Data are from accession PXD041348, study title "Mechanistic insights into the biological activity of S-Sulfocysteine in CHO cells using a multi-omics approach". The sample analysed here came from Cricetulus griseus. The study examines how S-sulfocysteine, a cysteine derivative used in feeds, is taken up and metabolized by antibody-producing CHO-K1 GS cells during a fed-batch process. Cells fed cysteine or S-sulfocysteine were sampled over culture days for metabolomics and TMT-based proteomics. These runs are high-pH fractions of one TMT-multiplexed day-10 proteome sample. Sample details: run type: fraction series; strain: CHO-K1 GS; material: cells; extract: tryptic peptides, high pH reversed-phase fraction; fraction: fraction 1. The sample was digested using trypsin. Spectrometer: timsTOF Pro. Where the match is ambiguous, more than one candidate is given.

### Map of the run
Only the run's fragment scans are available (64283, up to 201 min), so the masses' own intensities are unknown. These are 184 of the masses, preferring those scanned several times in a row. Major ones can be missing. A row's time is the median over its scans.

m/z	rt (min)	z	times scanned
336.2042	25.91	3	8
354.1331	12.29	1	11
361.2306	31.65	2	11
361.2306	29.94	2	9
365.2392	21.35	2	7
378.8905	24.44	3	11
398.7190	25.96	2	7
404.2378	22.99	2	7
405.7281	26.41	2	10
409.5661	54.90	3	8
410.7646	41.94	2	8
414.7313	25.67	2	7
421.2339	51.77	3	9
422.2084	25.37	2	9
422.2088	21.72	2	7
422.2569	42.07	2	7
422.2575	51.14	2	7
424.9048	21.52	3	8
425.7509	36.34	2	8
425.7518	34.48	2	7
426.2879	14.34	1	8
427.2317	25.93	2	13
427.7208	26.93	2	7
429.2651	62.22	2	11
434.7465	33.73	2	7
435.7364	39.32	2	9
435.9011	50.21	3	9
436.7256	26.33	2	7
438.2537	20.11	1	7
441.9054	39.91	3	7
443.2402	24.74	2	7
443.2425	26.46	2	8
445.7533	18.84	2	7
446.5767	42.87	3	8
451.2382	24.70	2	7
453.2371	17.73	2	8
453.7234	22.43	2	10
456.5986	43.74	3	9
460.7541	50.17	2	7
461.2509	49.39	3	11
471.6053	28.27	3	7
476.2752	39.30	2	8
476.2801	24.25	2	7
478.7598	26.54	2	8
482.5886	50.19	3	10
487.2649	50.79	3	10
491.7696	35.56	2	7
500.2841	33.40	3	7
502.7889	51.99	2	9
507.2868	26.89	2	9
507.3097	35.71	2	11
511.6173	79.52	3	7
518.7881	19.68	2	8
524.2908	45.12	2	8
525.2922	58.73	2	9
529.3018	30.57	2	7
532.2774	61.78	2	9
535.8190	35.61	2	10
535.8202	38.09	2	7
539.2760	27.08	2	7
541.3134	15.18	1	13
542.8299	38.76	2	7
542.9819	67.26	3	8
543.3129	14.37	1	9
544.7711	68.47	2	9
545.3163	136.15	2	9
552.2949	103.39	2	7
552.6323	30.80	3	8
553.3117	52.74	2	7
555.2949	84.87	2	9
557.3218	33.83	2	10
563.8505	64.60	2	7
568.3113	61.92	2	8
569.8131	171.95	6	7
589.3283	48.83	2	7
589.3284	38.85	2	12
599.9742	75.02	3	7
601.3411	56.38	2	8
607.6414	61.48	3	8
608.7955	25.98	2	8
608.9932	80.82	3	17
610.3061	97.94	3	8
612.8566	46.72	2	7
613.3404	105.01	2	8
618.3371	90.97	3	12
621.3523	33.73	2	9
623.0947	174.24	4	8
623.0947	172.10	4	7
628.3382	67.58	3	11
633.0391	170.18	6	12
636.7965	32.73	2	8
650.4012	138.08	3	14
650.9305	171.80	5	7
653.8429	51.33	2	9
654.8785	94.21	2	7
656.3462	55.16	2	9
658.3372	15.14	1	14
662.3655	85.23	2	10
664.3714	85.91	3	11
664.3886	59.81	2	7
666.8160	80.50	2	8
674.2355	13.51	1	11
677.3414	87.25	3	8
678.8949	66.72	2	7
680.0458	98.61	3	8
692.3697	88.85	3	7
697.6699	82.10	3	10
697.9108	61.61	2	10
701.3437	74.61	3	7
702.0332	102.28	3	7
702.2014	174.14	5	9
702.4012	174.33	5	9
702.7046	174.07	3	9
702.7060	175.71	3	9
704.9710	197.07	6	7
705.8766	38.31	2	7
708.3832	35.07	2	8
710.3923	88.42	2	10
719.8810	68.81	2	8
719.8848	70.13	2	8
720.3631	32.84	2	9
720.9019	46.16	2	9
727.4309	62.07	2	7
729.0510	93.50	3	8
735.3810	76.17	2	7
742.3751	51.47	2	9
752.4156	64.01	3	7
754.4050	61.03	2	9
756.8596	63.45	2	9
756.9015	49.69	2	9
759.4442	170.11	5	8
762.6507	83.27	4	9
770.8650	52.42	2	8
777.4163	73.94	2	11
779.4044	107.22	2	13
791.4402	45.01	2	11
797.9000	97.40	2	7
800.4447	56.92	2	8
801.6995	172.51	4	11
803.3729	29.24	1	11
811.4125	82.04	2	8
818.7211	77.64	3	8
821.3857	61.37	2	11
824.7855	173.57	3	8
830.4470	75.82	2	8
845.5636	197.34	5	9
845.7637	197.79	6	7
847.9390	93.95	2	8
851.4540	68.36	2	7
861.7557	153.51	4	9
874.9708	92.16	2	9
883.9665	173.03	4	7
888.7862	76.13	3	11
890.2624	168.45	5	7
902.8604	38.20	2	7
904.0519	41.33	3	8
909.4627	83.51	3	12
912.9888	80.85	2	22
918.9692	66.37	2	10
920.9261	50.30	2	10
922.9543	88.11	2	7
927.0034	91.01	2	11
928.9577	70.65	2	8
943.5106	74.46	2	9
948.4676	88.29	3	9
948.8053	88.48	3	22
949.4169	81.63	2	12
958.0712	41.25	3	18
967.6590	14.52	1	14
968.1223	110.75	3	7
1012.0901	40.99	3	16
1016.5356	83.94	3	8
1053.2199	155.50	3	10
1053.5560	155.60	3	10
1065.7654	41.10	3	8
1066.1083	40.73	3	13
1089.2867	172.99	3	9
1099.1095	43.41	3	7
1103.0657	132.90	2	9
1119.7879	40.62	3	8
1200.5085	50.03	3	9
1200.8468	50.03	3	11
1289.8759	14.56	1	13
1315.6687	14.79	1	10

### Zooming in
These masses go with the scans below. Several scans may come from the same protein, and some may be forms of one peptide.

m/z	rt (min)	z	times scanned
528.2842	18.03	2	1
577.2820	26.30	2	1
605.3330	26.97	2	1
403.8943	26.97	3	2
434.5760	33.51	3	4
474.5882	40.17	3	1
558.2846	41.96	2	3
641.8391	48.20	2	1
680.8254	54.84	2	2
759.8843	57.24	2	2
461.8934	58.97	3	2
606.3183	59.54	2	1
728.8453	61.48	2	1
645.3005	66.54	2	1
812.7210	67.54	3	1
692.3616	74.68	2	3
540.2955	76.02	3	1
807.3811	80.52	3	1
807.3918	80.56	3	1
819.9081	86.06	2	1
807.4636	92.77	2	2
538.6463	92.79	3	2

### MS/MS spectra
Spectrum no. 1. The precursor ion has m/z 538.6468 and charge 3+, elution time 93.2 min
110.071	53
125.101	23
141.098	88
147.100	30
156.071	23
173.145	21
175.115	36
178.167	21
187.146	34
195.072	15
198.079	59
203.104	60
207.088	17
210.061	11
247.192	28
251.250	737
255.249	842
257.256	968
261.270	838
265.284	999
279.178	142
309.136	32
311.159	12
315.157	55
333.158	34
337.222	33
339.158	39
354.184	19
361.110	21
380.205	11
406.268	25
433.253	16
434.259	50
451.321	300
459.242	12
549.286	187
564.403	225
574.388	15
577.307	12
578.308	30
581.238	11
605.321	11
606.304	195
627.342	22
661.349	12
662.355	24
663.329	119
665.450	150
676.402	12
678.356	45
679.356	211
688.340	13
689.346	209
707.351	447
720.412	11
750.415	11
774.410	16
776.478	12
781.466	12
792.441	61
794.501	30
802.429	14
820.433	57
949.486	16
Matched peaks: 451.32 y1, 564.40 y2, 665.45 y3, 794.50 y4, 434.26 b1, 549.29 b2, 606.30 b3, 707.35 b4, 820.43 b5, 949.49 b6, 776.48 y4-H2O, 689.35 b4-H2O, 802.43 b5-H2O, 406.27 a1, 578.31 a3, 679.36 a4, 792.44 a5
Hits:
1. (+304.21)-EDGTLETLK(+304.21) - 99%

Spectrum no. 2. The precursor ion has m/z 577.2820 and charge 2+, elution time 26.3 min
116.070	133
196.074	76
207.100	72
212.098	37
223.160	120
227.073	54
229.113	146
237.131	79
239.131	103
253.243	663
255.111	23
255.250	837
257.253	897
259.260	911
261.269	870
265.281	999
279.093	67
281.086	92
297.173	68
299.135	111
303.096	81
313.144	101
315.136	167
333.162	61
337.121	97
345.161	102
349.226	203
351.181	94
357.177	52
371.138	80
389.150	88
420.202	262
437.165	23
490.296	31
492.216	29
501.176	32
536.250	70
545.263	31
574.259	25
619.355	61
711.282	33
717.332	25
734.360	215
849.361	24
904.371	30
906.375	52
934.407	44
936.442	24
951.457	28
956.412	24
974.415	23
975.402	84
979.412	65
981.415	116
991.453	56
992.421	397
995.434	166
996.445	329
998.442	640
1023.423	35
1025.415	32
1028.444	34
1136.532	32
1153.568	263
Matched peaks: 420.20 y3, 490.30 b2, 734.36 b4, 717.33 b4-NH3
Hits:
1. (+304.21)-GQEDMNR - 80%

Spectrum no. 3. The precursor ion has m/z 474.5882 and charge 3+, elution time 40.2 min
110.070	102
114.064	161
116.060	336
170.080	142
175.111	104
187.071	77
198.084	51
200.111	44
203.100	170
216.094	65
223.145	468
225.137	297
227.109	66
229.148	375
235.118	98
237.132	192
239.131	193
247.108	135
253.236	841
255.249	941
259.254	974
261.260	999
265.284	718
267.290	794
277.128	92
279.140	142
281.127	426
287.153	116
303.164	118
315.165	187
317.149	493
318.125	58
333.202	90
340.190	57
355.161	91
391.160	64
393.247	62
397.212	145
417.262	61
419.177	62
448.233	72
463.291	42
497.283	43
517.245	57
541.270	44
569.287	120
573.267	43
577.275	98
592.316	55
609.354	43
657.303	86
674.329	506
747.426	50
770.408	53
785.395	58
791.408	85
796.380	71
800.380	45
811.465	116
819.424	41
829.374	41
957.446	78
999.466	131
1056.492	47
Matched peaks: 448.23 y3, 577.28 y4, 674.33 y5, 318.13 y2-NH3, 657.30 y5-NH3, 999.47 y8-NH3
Hits:
1. (+304.21)-TGERPELC(+57.02)R - 90%

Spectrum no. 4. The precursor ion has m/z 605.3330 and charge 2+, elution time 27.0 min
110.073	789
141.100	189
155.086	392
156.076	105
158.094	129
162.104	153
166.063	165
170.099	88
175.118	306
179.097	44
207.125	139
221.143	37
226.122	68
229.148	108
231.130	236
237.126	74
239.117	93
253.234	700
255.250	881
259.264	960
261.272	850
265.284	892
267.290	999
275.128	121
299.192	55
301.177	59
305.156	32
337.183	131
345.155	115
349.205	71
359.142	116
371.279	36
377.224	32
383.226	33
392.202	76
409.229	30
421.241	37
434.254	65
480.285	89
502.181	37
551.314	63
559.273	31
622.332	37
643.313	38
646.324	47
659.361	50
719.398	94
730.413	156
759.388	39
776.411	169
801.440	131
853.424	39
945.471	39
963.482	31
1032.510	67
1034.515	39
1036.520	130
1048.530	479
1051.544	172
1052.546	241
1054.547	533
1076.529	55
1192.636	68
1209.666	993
Matched peaks: 175.12 y1, 409.23 y3, 551.31 y5, 622.33 y6, 719.40 y7, 776.41 y8, 434.25 b1, 659.36 b4, 730.41 b5, 801.44 b6, 158.09 y1-NH3, 392.20 y3-NH3, 759.39 y8-NH3, 1209.67 precursor, 110.07 imm H
Hits:
1. (+304.21)-EGPAAAPHR - 99%

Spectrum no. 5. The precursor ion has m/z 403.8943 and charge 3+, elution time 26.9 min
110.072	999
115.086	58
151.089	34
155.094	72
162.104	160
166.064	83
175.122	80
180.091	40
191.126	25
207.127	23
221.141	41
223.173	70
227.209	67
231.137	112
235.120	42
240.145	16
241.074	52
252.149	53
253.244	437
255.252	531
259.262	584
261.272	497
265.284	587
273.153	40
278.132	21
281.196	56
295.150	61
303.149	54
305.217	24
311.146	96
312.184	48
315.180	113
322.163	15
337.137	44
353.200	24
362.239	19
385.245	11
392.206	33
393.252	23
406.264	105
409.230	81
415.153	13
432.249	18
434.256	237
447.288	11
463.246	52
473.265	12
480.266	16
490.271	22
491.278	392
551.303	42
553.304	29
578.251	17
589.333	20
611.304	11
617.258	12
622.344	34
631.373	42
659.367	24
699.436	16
Same neutral mass as scan 4, at another charge and at about the same time. Shared peaks include scan 4's b1, b4, y1, y3, y5 and y6.
Matched peaks: 175.12 y1, 409.23 y3, 480.27 y4, 551.30 y5, 622.34 y6, 434.26 b1, 491.28 b2, 659.37 b4, 295.15 y2-NH3, 392.21 y3-NH3, 463.25 y4-NH3, 473.27 b2-H2O, 406.26 a1, 631.37 a4, 110.07 imm H
Hits:
1. (+304.21)-EGPAAAPHR - 99%

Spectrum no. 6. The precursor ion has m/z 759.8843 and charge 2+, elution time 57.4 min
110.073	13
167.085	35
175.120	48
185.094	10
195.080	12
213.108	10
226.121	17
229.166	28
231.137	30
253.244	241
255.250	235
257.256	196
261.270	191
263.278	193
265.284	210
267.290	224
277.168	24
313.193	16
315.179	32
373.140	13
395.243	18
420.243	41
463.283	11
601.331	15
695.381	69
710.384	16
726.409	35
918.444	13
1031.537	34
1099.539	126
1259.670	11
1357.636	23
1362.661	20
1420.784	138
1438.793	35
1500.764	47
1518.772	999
Matched peaks: 175.12 y1, 601.33 y5, 1099.54 y10, 420.24 b1, 918.44 b6, 1031.54 b7, 1518.77 precursor
Hits:
1. (+304.21)-DPQSGELPSER - 65%

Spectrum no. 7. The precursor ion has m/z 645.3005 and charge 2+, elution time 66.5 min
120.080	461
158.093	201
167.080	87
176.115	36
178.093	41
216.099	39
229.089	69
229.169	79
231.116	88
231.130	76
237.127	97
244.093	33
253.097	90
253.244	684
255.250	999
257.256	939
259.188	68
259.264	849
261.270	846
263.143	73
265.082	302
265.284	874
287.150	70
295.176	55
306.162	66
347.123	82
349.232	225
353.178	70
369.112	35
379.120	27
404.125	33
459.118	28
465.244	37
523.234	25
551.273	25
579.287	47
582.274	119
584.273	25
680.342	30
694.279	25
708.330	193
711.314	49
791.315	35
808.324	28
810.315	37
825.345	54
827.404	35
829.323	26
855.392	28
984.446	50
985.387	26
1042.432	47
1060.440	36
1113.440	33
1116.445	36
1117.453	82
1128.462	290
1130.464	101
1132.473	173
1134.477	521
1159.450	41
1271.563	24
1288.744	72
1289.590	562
Matched peaks: 306.16 y2, 582.27 y4, 711.31 y5, 825.35 y6, 465.24 b1, 579.29 b2, 708.33 b3, 855.39 b4, 984.45 b5, 158.09 y1-NH3, 694.28 y5-NH3, 808.32 y6-NH3, 680.34 a3, 827.40 a4, 1289.59 precursor, 120.08 imm F
Hits:
1. (+304.21)-C(+57.02)NEFEMR - 90%

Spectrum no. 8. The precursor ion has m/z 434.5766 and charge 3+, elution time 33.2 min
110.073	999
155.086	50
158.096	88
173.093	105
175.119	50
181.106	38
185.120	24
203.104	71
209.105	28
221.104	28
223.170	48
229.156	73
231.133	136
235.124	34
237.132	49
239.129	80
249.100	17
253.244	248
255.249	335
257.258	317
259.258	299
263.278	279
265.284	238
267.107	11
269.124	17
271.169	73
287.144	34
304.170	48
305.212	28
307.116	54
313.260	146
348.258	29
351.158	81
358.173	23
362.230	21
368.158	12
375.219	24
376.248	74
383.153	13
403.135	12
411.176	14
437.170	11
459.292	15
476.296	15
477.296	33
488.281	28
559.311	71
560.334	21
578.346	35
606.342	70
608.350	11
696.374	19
Matched peaks: 175.12 y1, 488.28 y4, 559.31 y5, 696.37 y6, 376.25 b1, 477.30 b2, 606.34 b3, 358.17 y3-NH3, 459.29 b2-H2O, 348.26 a1, 578.35 a3, 110.07 imm H, 305.21 cleaved tag
Hits:
1. (+304.21)-ATEHAIAER - 99%

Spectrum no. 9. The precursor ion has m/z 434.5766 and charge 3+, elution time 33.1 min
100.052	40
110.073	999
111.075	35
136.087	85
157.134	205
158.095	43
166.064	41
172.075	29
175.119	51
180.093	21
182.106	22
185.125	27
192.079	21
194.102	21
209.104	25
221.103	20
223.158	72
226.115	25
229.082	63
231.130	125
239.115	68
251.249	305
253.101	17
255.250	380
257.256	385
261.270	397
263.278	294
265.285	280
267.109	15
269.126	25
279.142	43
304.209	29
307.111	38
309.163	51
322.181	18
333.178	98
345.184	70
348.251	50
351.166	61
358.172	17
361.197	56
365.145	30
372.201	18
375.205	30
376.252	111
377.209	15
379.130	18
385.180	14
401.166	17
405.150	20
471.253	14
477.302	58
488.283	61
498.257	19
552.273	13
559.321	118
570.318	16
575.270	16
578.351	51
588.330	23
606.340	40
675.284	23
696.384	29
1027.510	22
The same precursor as scan 8 and at about the same time. Shared peaks include that scan's b1, b2, b3, y1, y4, y5 and y6.
Matched peaks: 175.12 y1, 375.21 y3, 488.28 y4, 559.32 y5, 696.38 y6, 376.25 b1, 477.30 b2, 606.34 b3, 372.20 b4++, 158.10 y1-NH3, 358.17 y3-NH3, 471.25 y4-NH3, 588.33 b3-H2O, 348.25 a1, 578.35 a3, 110.07 imm H, 111.08 imm H isotope
Hits:
1. (+304.21)-ATEHAIAER - 99%

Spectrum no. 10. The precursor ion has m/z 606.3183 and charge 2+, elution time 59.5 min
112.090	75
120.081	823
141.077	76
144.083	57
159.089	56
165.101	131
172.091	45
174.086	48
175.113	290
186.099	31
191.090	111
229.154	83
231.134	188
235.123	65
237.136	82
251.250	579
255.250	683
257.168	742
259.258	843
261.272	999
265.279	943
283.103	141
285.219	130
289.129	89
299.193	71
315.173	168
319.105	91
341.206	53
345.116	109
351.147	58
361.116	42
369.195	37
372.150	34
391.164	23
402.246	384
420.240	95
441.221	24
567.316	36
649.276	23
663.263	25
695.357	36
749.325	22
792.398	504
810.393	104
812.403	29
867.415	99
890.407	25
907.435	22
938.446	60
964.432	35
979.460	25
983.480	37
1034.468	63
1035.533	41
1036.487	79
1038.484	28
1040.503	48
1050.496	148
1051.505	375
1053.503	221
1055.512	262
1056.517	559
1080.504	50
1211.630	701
Matched peaks: 402.25 y4, 792.40 y7, 420.24 b1, 810.39 b4, 867.42 b5, 938.45 b6, 1211.63 precursor, 120.08 imm F
Hits:
1. (+304.21)-DFQDGAVR - 99%

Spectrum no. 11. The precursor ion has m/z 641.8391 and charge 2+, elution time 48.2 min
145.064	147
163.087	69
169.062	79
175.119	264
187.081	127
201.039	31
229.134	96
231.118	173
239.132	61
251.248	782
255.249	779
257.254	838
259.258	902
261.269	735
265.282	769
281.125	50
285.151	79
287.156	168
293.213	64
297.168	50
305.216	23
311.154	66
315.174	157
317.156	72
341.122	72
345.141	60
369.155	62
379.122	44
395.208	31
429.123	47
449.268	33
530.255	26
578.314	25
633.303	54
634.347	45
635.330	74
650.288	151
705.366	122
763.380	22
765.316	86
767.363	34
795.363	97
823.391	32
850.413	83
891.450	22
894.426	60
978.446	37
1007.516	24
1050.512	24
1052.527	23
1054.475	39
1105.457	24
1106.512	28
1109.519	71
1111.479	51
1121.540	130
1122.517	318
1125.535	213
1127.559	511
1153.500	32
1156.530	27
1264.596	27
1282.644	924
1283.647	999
Matched peaks: 175.12 y1, 705.37 y6, 891.45 y8, 449.27 b2, 578.31 b3, 635.33 b4, 795.36 b5, 894.43 b6, 1007.52 b7, 767.36 a5, 305.22 cleaved tag
Hits:
1. (+304.21)-SGEGC(+57.02)VITR - 90%
Probable co-eluting peptide: (+304.21)-VDDESMQR (2+), giving 650.29 y5, 763.38 b4, 765.32 y6, 850.41 b5

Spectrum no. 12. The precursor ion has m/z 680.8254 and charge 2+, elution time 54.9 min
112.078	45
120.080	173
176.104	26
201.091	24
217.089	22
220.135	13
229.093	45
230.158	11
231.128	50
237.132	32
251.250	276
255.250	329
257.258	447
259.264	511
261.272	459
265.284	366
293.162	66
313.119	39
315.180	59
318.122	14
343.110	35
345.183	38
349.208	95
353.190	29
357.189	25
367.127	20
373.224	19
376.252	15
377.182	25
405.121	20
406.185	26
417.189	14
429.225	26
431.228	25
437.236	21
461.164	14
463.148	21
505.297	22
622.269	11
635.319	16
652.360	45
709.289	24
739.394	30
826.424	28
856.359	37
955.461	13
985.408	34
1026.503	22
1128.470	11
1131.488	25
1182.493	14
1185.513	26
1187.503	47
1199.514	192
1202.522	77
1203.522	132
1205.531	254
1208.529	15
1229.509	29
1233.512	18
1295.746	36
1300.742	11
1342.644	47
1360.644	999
Matched peaks: 406.19 y3, 622.27 y5, 709.29 y6, 856.36 y7, 985.41 y8, 376.25 b1, 505.30 b2, 652.36 b3, 739.39 b4, 826.42 b5, 955.46 b6, 1026.50 b7, 318.12 y2-NH3, 1360.64 precursor, 120.08 imm F
Hits:
1. (+304.21)-AEFSSEAC(+57.02)R - 90%

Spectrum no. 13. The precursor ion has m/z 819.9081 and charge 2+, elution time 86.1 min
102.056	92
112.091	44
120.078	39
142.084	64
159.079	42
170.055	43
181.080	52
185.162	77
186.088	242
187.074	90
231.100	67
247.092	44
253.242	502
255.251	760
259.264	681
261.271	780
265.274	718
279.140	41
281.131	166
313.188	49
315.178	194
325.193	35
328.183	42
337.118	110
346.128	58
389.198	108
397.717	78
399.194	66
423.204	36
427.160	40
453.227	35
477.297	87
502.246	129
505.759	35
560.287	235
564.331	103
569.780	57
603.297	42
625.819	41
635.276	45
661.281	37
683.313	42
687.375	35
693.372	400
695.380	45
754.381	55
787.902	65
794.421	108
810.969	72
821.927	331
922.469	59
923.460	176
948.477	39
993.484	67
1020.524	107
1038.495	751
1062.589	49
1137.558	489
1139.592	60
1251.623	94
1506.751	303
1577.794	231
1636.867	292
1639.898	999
Matched peaks: 477.30 b2, 564.33 b3, 693.37 b4, 794.42 b5, 923.46 b6, 1038.50 b7, 1137.56 b8, 1506.75 b12, 186.09 y2-H2O, 187.07 y2-NH3, 102.06 imm E
Hits:
1. (+304.21)-TASETEDVIANAN - 99%

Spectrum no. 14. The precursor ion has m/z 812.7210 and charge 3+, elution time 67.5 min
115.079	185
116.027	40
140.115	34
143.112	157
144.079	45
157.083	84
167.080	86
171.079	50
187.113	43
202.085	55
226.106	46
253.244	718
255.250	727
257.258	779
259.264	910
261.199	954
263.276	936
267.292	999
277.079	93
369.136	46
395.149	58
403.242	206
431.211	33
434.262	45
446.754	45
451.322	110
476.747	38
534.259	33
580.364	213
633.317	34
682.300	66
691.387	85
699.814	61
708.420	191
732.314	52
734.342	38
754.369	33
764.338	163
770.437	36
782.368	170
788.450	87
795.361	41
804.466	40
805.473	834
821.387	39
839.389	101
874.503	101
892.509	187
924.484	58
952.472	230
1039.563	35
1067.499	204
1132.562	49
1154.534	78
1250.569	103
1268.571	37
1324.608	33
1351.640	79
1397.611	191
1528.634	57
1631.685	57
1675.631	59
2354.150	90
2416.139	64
Matched peaks: 451.32 y1, 580.36 y2, 708.42 y3, 805.47 y4, 403.24 y4++, 892.51 y5, 446.75 y5++, 434.26 b1, 782.37 b4, 839.39 b5, 952.47 b6, 1067.50 b7, 1154.53 b8, 1268.57 b9, 1397.61 b10, 1631.69 b12, 691.39 y3-NH3, 788.45 y4-NH3, 874.50 y5-H2O, 1351.64 y9-H2O, 734.34 y10-NH3++, 821.39 b5-H2O, 1250.57 b9-H2O, 754.37 a4, 924.48 a6
Hits:
1. (+304.21)-EC(+57.02)STGLDSNEM(+15.99)SPQEK(+304.21) - 99%

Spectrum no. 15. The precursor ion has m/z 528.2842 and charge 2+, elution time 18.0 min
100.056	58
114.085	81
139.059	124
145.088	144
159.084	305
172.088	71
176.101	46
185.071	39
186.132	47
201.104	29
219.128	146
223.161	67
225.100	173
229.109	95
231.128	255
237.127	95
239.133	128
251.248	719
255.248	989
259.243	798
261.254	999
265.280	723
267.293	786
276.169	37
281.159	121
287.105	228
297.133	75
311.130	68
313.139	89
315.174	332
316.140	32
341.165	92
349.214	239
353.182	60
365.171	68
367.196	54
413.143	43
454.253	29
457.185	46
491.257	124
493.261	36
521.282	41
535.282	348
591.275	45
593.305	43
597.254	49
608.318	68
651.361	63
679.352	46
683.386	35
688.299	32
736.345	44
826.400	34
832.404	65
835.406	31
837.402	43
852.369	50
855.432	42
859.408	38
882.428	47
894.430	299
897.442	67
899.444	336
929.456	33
Matched peaks: 276.17 y2, 535.28 y5, 521.28 b2, 608.32 b3, 679.35 b4, 651.36 a4
Hits:
1. (+304.21)-TDSATTR - 90%

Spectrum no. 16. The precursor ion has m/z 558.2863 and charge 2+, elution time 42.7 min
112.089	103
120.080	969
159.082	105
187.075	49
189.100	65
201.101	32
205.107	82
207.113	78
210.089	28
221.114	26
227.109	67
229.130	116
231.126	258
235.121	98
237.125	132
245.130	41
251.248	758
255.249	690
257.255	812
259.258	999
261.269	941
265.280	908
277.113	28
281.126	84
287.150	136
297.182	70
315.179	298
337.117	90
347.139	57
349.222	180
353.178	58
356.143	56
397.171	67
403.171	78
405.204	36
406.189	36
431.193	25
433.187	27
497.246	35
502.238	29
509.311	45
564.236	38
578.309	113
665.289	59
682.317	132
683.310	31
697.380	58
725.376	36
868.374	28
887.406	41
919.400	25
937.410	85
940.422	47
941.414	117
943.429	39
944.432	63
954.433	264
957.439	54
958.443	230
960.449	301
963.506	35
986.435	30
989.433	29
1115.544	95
Matched peaks: 682.32 y6, 578.31 b3, 725.38 b4, 665.29 y6-NH3, 697.38 a4, 120.08 imm F
Hits:
1. (+304.21)-EGSFESR - 90%

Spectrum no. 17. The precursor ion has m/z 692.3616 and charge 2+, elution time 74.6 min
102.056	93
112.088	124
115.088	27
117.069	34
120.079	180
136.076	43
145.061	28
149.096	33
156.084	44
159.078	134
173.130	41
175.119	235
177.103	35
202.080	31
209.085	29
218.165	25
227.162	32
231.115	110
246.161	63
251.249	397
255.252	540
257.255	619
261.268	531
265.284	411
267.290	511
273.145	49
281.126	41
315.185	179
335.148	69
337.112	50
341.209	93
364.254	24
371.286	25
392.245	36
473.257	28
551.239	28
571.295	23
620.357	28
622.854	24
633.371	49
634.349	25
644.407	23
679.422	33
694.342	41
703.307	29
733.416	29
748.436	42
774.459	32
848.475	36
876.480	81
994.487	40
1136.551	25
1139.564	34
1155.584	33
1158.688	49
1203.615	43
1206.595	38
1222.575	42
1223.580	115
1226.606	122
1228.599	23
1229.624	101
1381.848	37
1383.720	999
Matched peaks: no assignments
Hits: unassigned

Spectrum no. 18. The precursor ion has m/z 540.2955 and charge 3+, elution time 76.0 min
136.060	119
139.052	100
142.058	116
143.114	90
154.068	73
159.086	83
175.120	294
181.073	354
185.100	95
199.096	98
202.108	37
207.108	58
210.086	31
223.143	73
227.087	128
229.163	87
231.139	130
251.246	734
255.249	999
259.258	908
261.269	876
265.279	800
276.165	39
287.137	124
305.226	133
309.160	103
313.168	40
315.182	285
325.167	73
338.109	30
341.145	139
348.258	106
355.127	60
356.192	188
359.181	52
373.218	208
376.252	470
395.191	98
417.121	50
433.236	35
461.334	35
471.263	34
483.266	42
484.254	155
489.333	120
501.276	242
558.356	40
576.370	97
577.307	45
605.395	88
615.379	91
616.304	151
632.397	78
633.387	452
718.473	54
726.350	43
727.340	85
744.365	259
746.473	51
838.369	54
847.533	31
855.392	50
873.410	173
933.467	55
Matched peaks: 175.12 y1, 276.17 y2, 373.22 y3, 501.28 y4, 616.30 y5, 744.37 y6, 873.41 y7, 376.25 b1, 489.33 b2, 576.37 b3, 633.39 b4, 746.47 b5, 356.19 y3-NH3, 483.27 y4-H2O, 484.25 y4-NH3, 726.35 y6-H2O, 727.34 y6-NH3, 855.39 y7-H2O, 558.36 b3-H2O, 615.38 b4-H2O, 348.26 a1, 461.33 a2, 605.40 a4, 718.47 a5, 341.15 internal DQP
Hits:
1. (+304.21)-AISGLEQDQPTR - 99%

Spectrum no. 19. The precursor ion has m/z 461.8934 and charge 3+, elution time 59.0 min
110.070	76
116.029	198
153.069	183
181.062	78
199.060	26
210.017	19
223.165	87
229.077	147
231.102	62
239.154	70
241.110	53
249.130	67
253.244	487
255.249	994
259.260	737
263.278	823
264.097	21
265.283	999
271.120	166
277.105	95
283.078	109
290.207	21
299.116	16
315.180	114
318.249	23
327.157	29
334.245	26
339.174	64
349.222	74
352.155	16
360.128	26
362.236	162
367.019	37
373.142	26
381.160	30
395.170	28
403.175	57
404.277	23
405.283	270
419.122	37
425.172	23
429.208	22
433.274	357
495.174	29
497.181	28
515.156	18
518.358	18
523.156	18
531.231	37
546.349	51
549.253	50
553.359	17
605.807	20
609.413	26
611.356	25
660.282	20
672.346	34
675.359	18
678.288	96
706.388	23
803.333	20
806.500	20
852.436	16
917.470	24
Matched peaks: no assignments
Hits: no reliable match

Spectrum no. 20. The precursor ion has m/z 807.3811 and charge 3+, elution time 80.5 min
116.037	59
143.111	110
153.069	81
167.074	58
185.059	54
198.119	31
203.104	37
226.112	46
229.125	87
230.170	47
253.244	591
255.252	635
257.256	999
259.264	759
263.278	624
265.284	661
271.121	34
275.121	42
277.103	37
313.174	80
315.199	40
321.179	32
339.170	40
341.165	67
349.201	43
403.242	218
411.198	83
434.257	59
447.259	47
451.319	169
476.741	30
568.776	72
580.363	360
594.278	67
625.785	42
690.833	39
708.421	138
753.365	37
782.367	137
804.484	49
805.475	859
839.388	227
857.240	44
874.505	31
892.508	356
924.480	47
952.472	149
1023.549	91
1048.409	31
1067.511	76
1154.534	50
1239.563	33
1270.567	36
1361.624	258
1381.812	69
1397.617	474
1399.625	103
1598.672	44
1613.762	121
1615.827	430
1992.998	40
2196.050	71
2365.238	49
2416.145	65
Against scan 14, the neutral mass is about 16.02 Da lighter. The peaks in common include scan 14's b8, b10, y1, y2, y3, y4, y4++ and y5.
Matched peaks: 451.32 y1, 580.36 y2, 708.42 y3, 805.48 y4, 403.24 y4++, 892.51 y5, 1023.55 y6, 434.26 b1, 782.37 b4, 839.39 b5, 952.47 b6, 1154.53 b8, 1397.62 b10, 1598.67 b12-NH3, 924.48 a6
Hits:
1. (+304.21)-EC(+57.02)STGLDSNEMSPQEK(+304.21) - 90%

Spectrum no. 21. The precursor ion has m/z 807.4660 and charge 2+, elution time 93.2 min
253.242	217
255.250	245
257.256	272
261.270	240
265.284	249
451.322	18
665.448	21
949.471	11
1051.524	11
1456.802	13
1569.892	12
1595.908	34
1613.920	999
Same neutral mass as scan 1, in a different charge state and at about the same time. The peaks in common include scan 1's b6, y1 and y3.
Matched peaks: 451.32 y1, 665.45 y3, 949.47 b6, 1613.92 precursor
Hits:
1. (+304.21)-EDGTLETLK(+304.21) - 90%

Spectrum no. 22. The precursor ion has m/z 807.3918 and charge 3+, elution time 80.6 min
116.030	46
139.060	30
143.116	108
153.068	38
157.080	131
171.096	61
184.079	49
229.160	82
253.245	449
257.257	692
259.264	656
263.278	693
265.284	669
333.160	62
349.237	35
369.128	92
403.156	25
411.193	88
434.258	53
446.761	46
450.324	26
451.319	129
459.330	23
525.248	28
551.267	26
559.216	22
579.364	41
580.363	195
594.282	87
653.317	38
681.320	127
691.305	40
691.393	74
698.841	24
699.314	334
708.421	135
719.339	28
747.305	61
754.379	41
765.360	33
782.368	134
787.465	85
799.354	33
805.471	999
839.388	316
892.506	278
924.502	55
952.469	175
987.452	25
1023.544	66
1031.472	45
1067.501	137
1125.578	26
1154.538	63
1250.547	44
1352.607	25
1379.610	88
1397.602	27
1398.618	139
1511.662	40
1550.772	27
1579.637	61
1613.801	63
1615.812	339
Same precursor as scan 20 and at about the same time. Shared peaks include scan 20's b8, b10, y1, y2, y3, y4, y5 and y6.
Matched peaks: 451.32 y1, 580.36 y2, 708.42 y3, 805.47 y4, 892.51 y5, 446.76 y5++, 1023.54 y6, 434.26 b1, 594.28 b2, 681.32 b3, 782.37 b4, 839.39 b5, 952.47 b6, 1067.50 b7, 1154.54 b8, 1397.60 b10, 691.39 y3-NH3, 787.47 y4-H2O, 1250.55 b9-H2O, 1379.61 b10-H2O, 653.32 a3
Hits:
1. (+304.21)-EC(+57.02)STGLDSNEMSPQEK(+304.21) - 99%

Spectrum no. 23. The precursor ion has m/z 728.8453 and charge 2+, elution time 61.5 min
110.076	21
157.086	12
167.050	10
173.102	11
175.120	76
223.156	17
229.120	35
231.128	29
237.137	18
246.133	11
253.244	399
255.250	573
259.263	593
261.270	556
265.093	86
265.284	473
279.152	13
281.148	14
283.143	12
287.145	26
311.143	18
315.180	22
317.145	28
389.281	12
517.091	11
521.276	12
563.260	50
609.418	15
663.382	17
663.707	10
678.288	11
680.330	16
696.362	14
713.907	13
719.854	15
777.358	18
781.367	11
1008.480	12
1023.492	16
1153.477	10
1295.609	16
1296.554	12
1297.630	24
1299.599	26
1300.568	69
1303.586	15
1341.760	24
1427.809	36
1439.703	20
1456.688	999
Matched peaks: 175.12 y1, 563.26 y4, 678.29 y5, 777.36 y6, 680.33 b3, 1456.69 precursor
Hits:
1. (+304.21)-TNC(+57.02)VDC(+57.02)LDR - 90%

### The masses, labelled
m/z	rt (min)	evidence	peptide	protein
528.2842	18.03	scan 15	(+304.21)-TDSATTR	Zinc finger protein ZPR1 (G3I7Q5)
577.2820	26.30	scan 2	(+304.21)-GQEDMNR (uncertain)	Zinc finger protein ZPR1 (G3I7Q5), if the peptide is right
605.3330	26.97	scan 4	(+304.21)-EGPAAAPHR	Ermp1
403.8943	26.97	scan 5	(+304.21)-EGPAAAPHR	Ermp1
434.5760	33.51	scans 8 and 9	(+304.21)-ATEHAIAER	Zinc finger protein ZPR1 (G3I7Q5)
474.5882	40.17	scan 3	(+304.21)-TGERPELC(+57.02)R	Plcg1
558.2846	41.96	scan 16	(+304.21)-EGSFESR	Plcg1
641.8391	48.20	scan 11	(+304.21)-SGEGC(+57.02)VITR	Asah1
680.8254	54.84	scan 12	(+304.21)-AEFSSEAC(+57.02)R	Selenof
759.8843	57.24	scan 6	(+304.21)-DPQSGELPSER (uncertain)	Ube2r2, if the peptide is right
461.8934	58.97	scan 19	not assigned	-
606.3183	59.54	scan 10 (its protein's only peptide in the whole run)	(+304.21)-DFQDGAVR	F-box only protein 7 (A0A061IJE0) (rests on one peptide)
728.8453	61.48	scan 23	(+304.21)-TNC(+57.02)VDC(+57.02)LDR	Fig4
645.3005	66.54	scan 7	(+304.21)-C(+57.02)NEFEMR	Plcg1
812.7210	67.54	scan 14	(+304.21)-EC(+57.02)STGLDSNEM(+15.99)SPQEK(+304.21)	Heatr3
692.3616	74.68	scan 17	not assigned	-
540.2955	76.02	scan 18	(+304.21)-AISGLEQDQPTR	Zinc finger protein ZPR1 (G3I7Q5)
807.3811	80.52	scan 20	(+304.21)-EC(+57.02)STGLDSNEMSPQEK(+304.21)	Heatr3
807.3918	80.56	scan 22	(+304.21)-EC(+57.02)STGLDSNEMSPQEK(+304.21)	Heatr3
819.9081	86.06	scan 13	(+304.21)-TASETEDVIANAN	Heatr3
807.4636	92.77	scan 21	(+304.21)-EDGTLETLK(+304.21)	Heatr3
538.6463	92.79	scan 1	(+304.21)-EDGTLETLK(+304.21)	Heatr3

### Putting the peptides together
- Scans 1, 13, 14, 20, 21 and 22: 3 peptides of HEAT repeat-containing protein 3 (Heatr3, A0A8C2N3W2). These scans cover residues 133-148, 305-317 and 573-581 of its 680 residues.
- Scans 3, 7 and 16: 3 peptides of 1-phosphatidylinositol 4,5-bisphosphate phosphodiesterase gamma (Plcg1, A0A9J7K9A8). These scans cover residues 240-248, 647-653 and 1247-1253 of its 1320 residues.
- Scans 8, 9, 15 and 18: 3 peptides of Zinc finger protein ZPR1 (I79_019552, G3I7Q5). These scans cover residues 120-126, 153-164 and 166-174 of its 503 residues. Scan 2 may belong here too.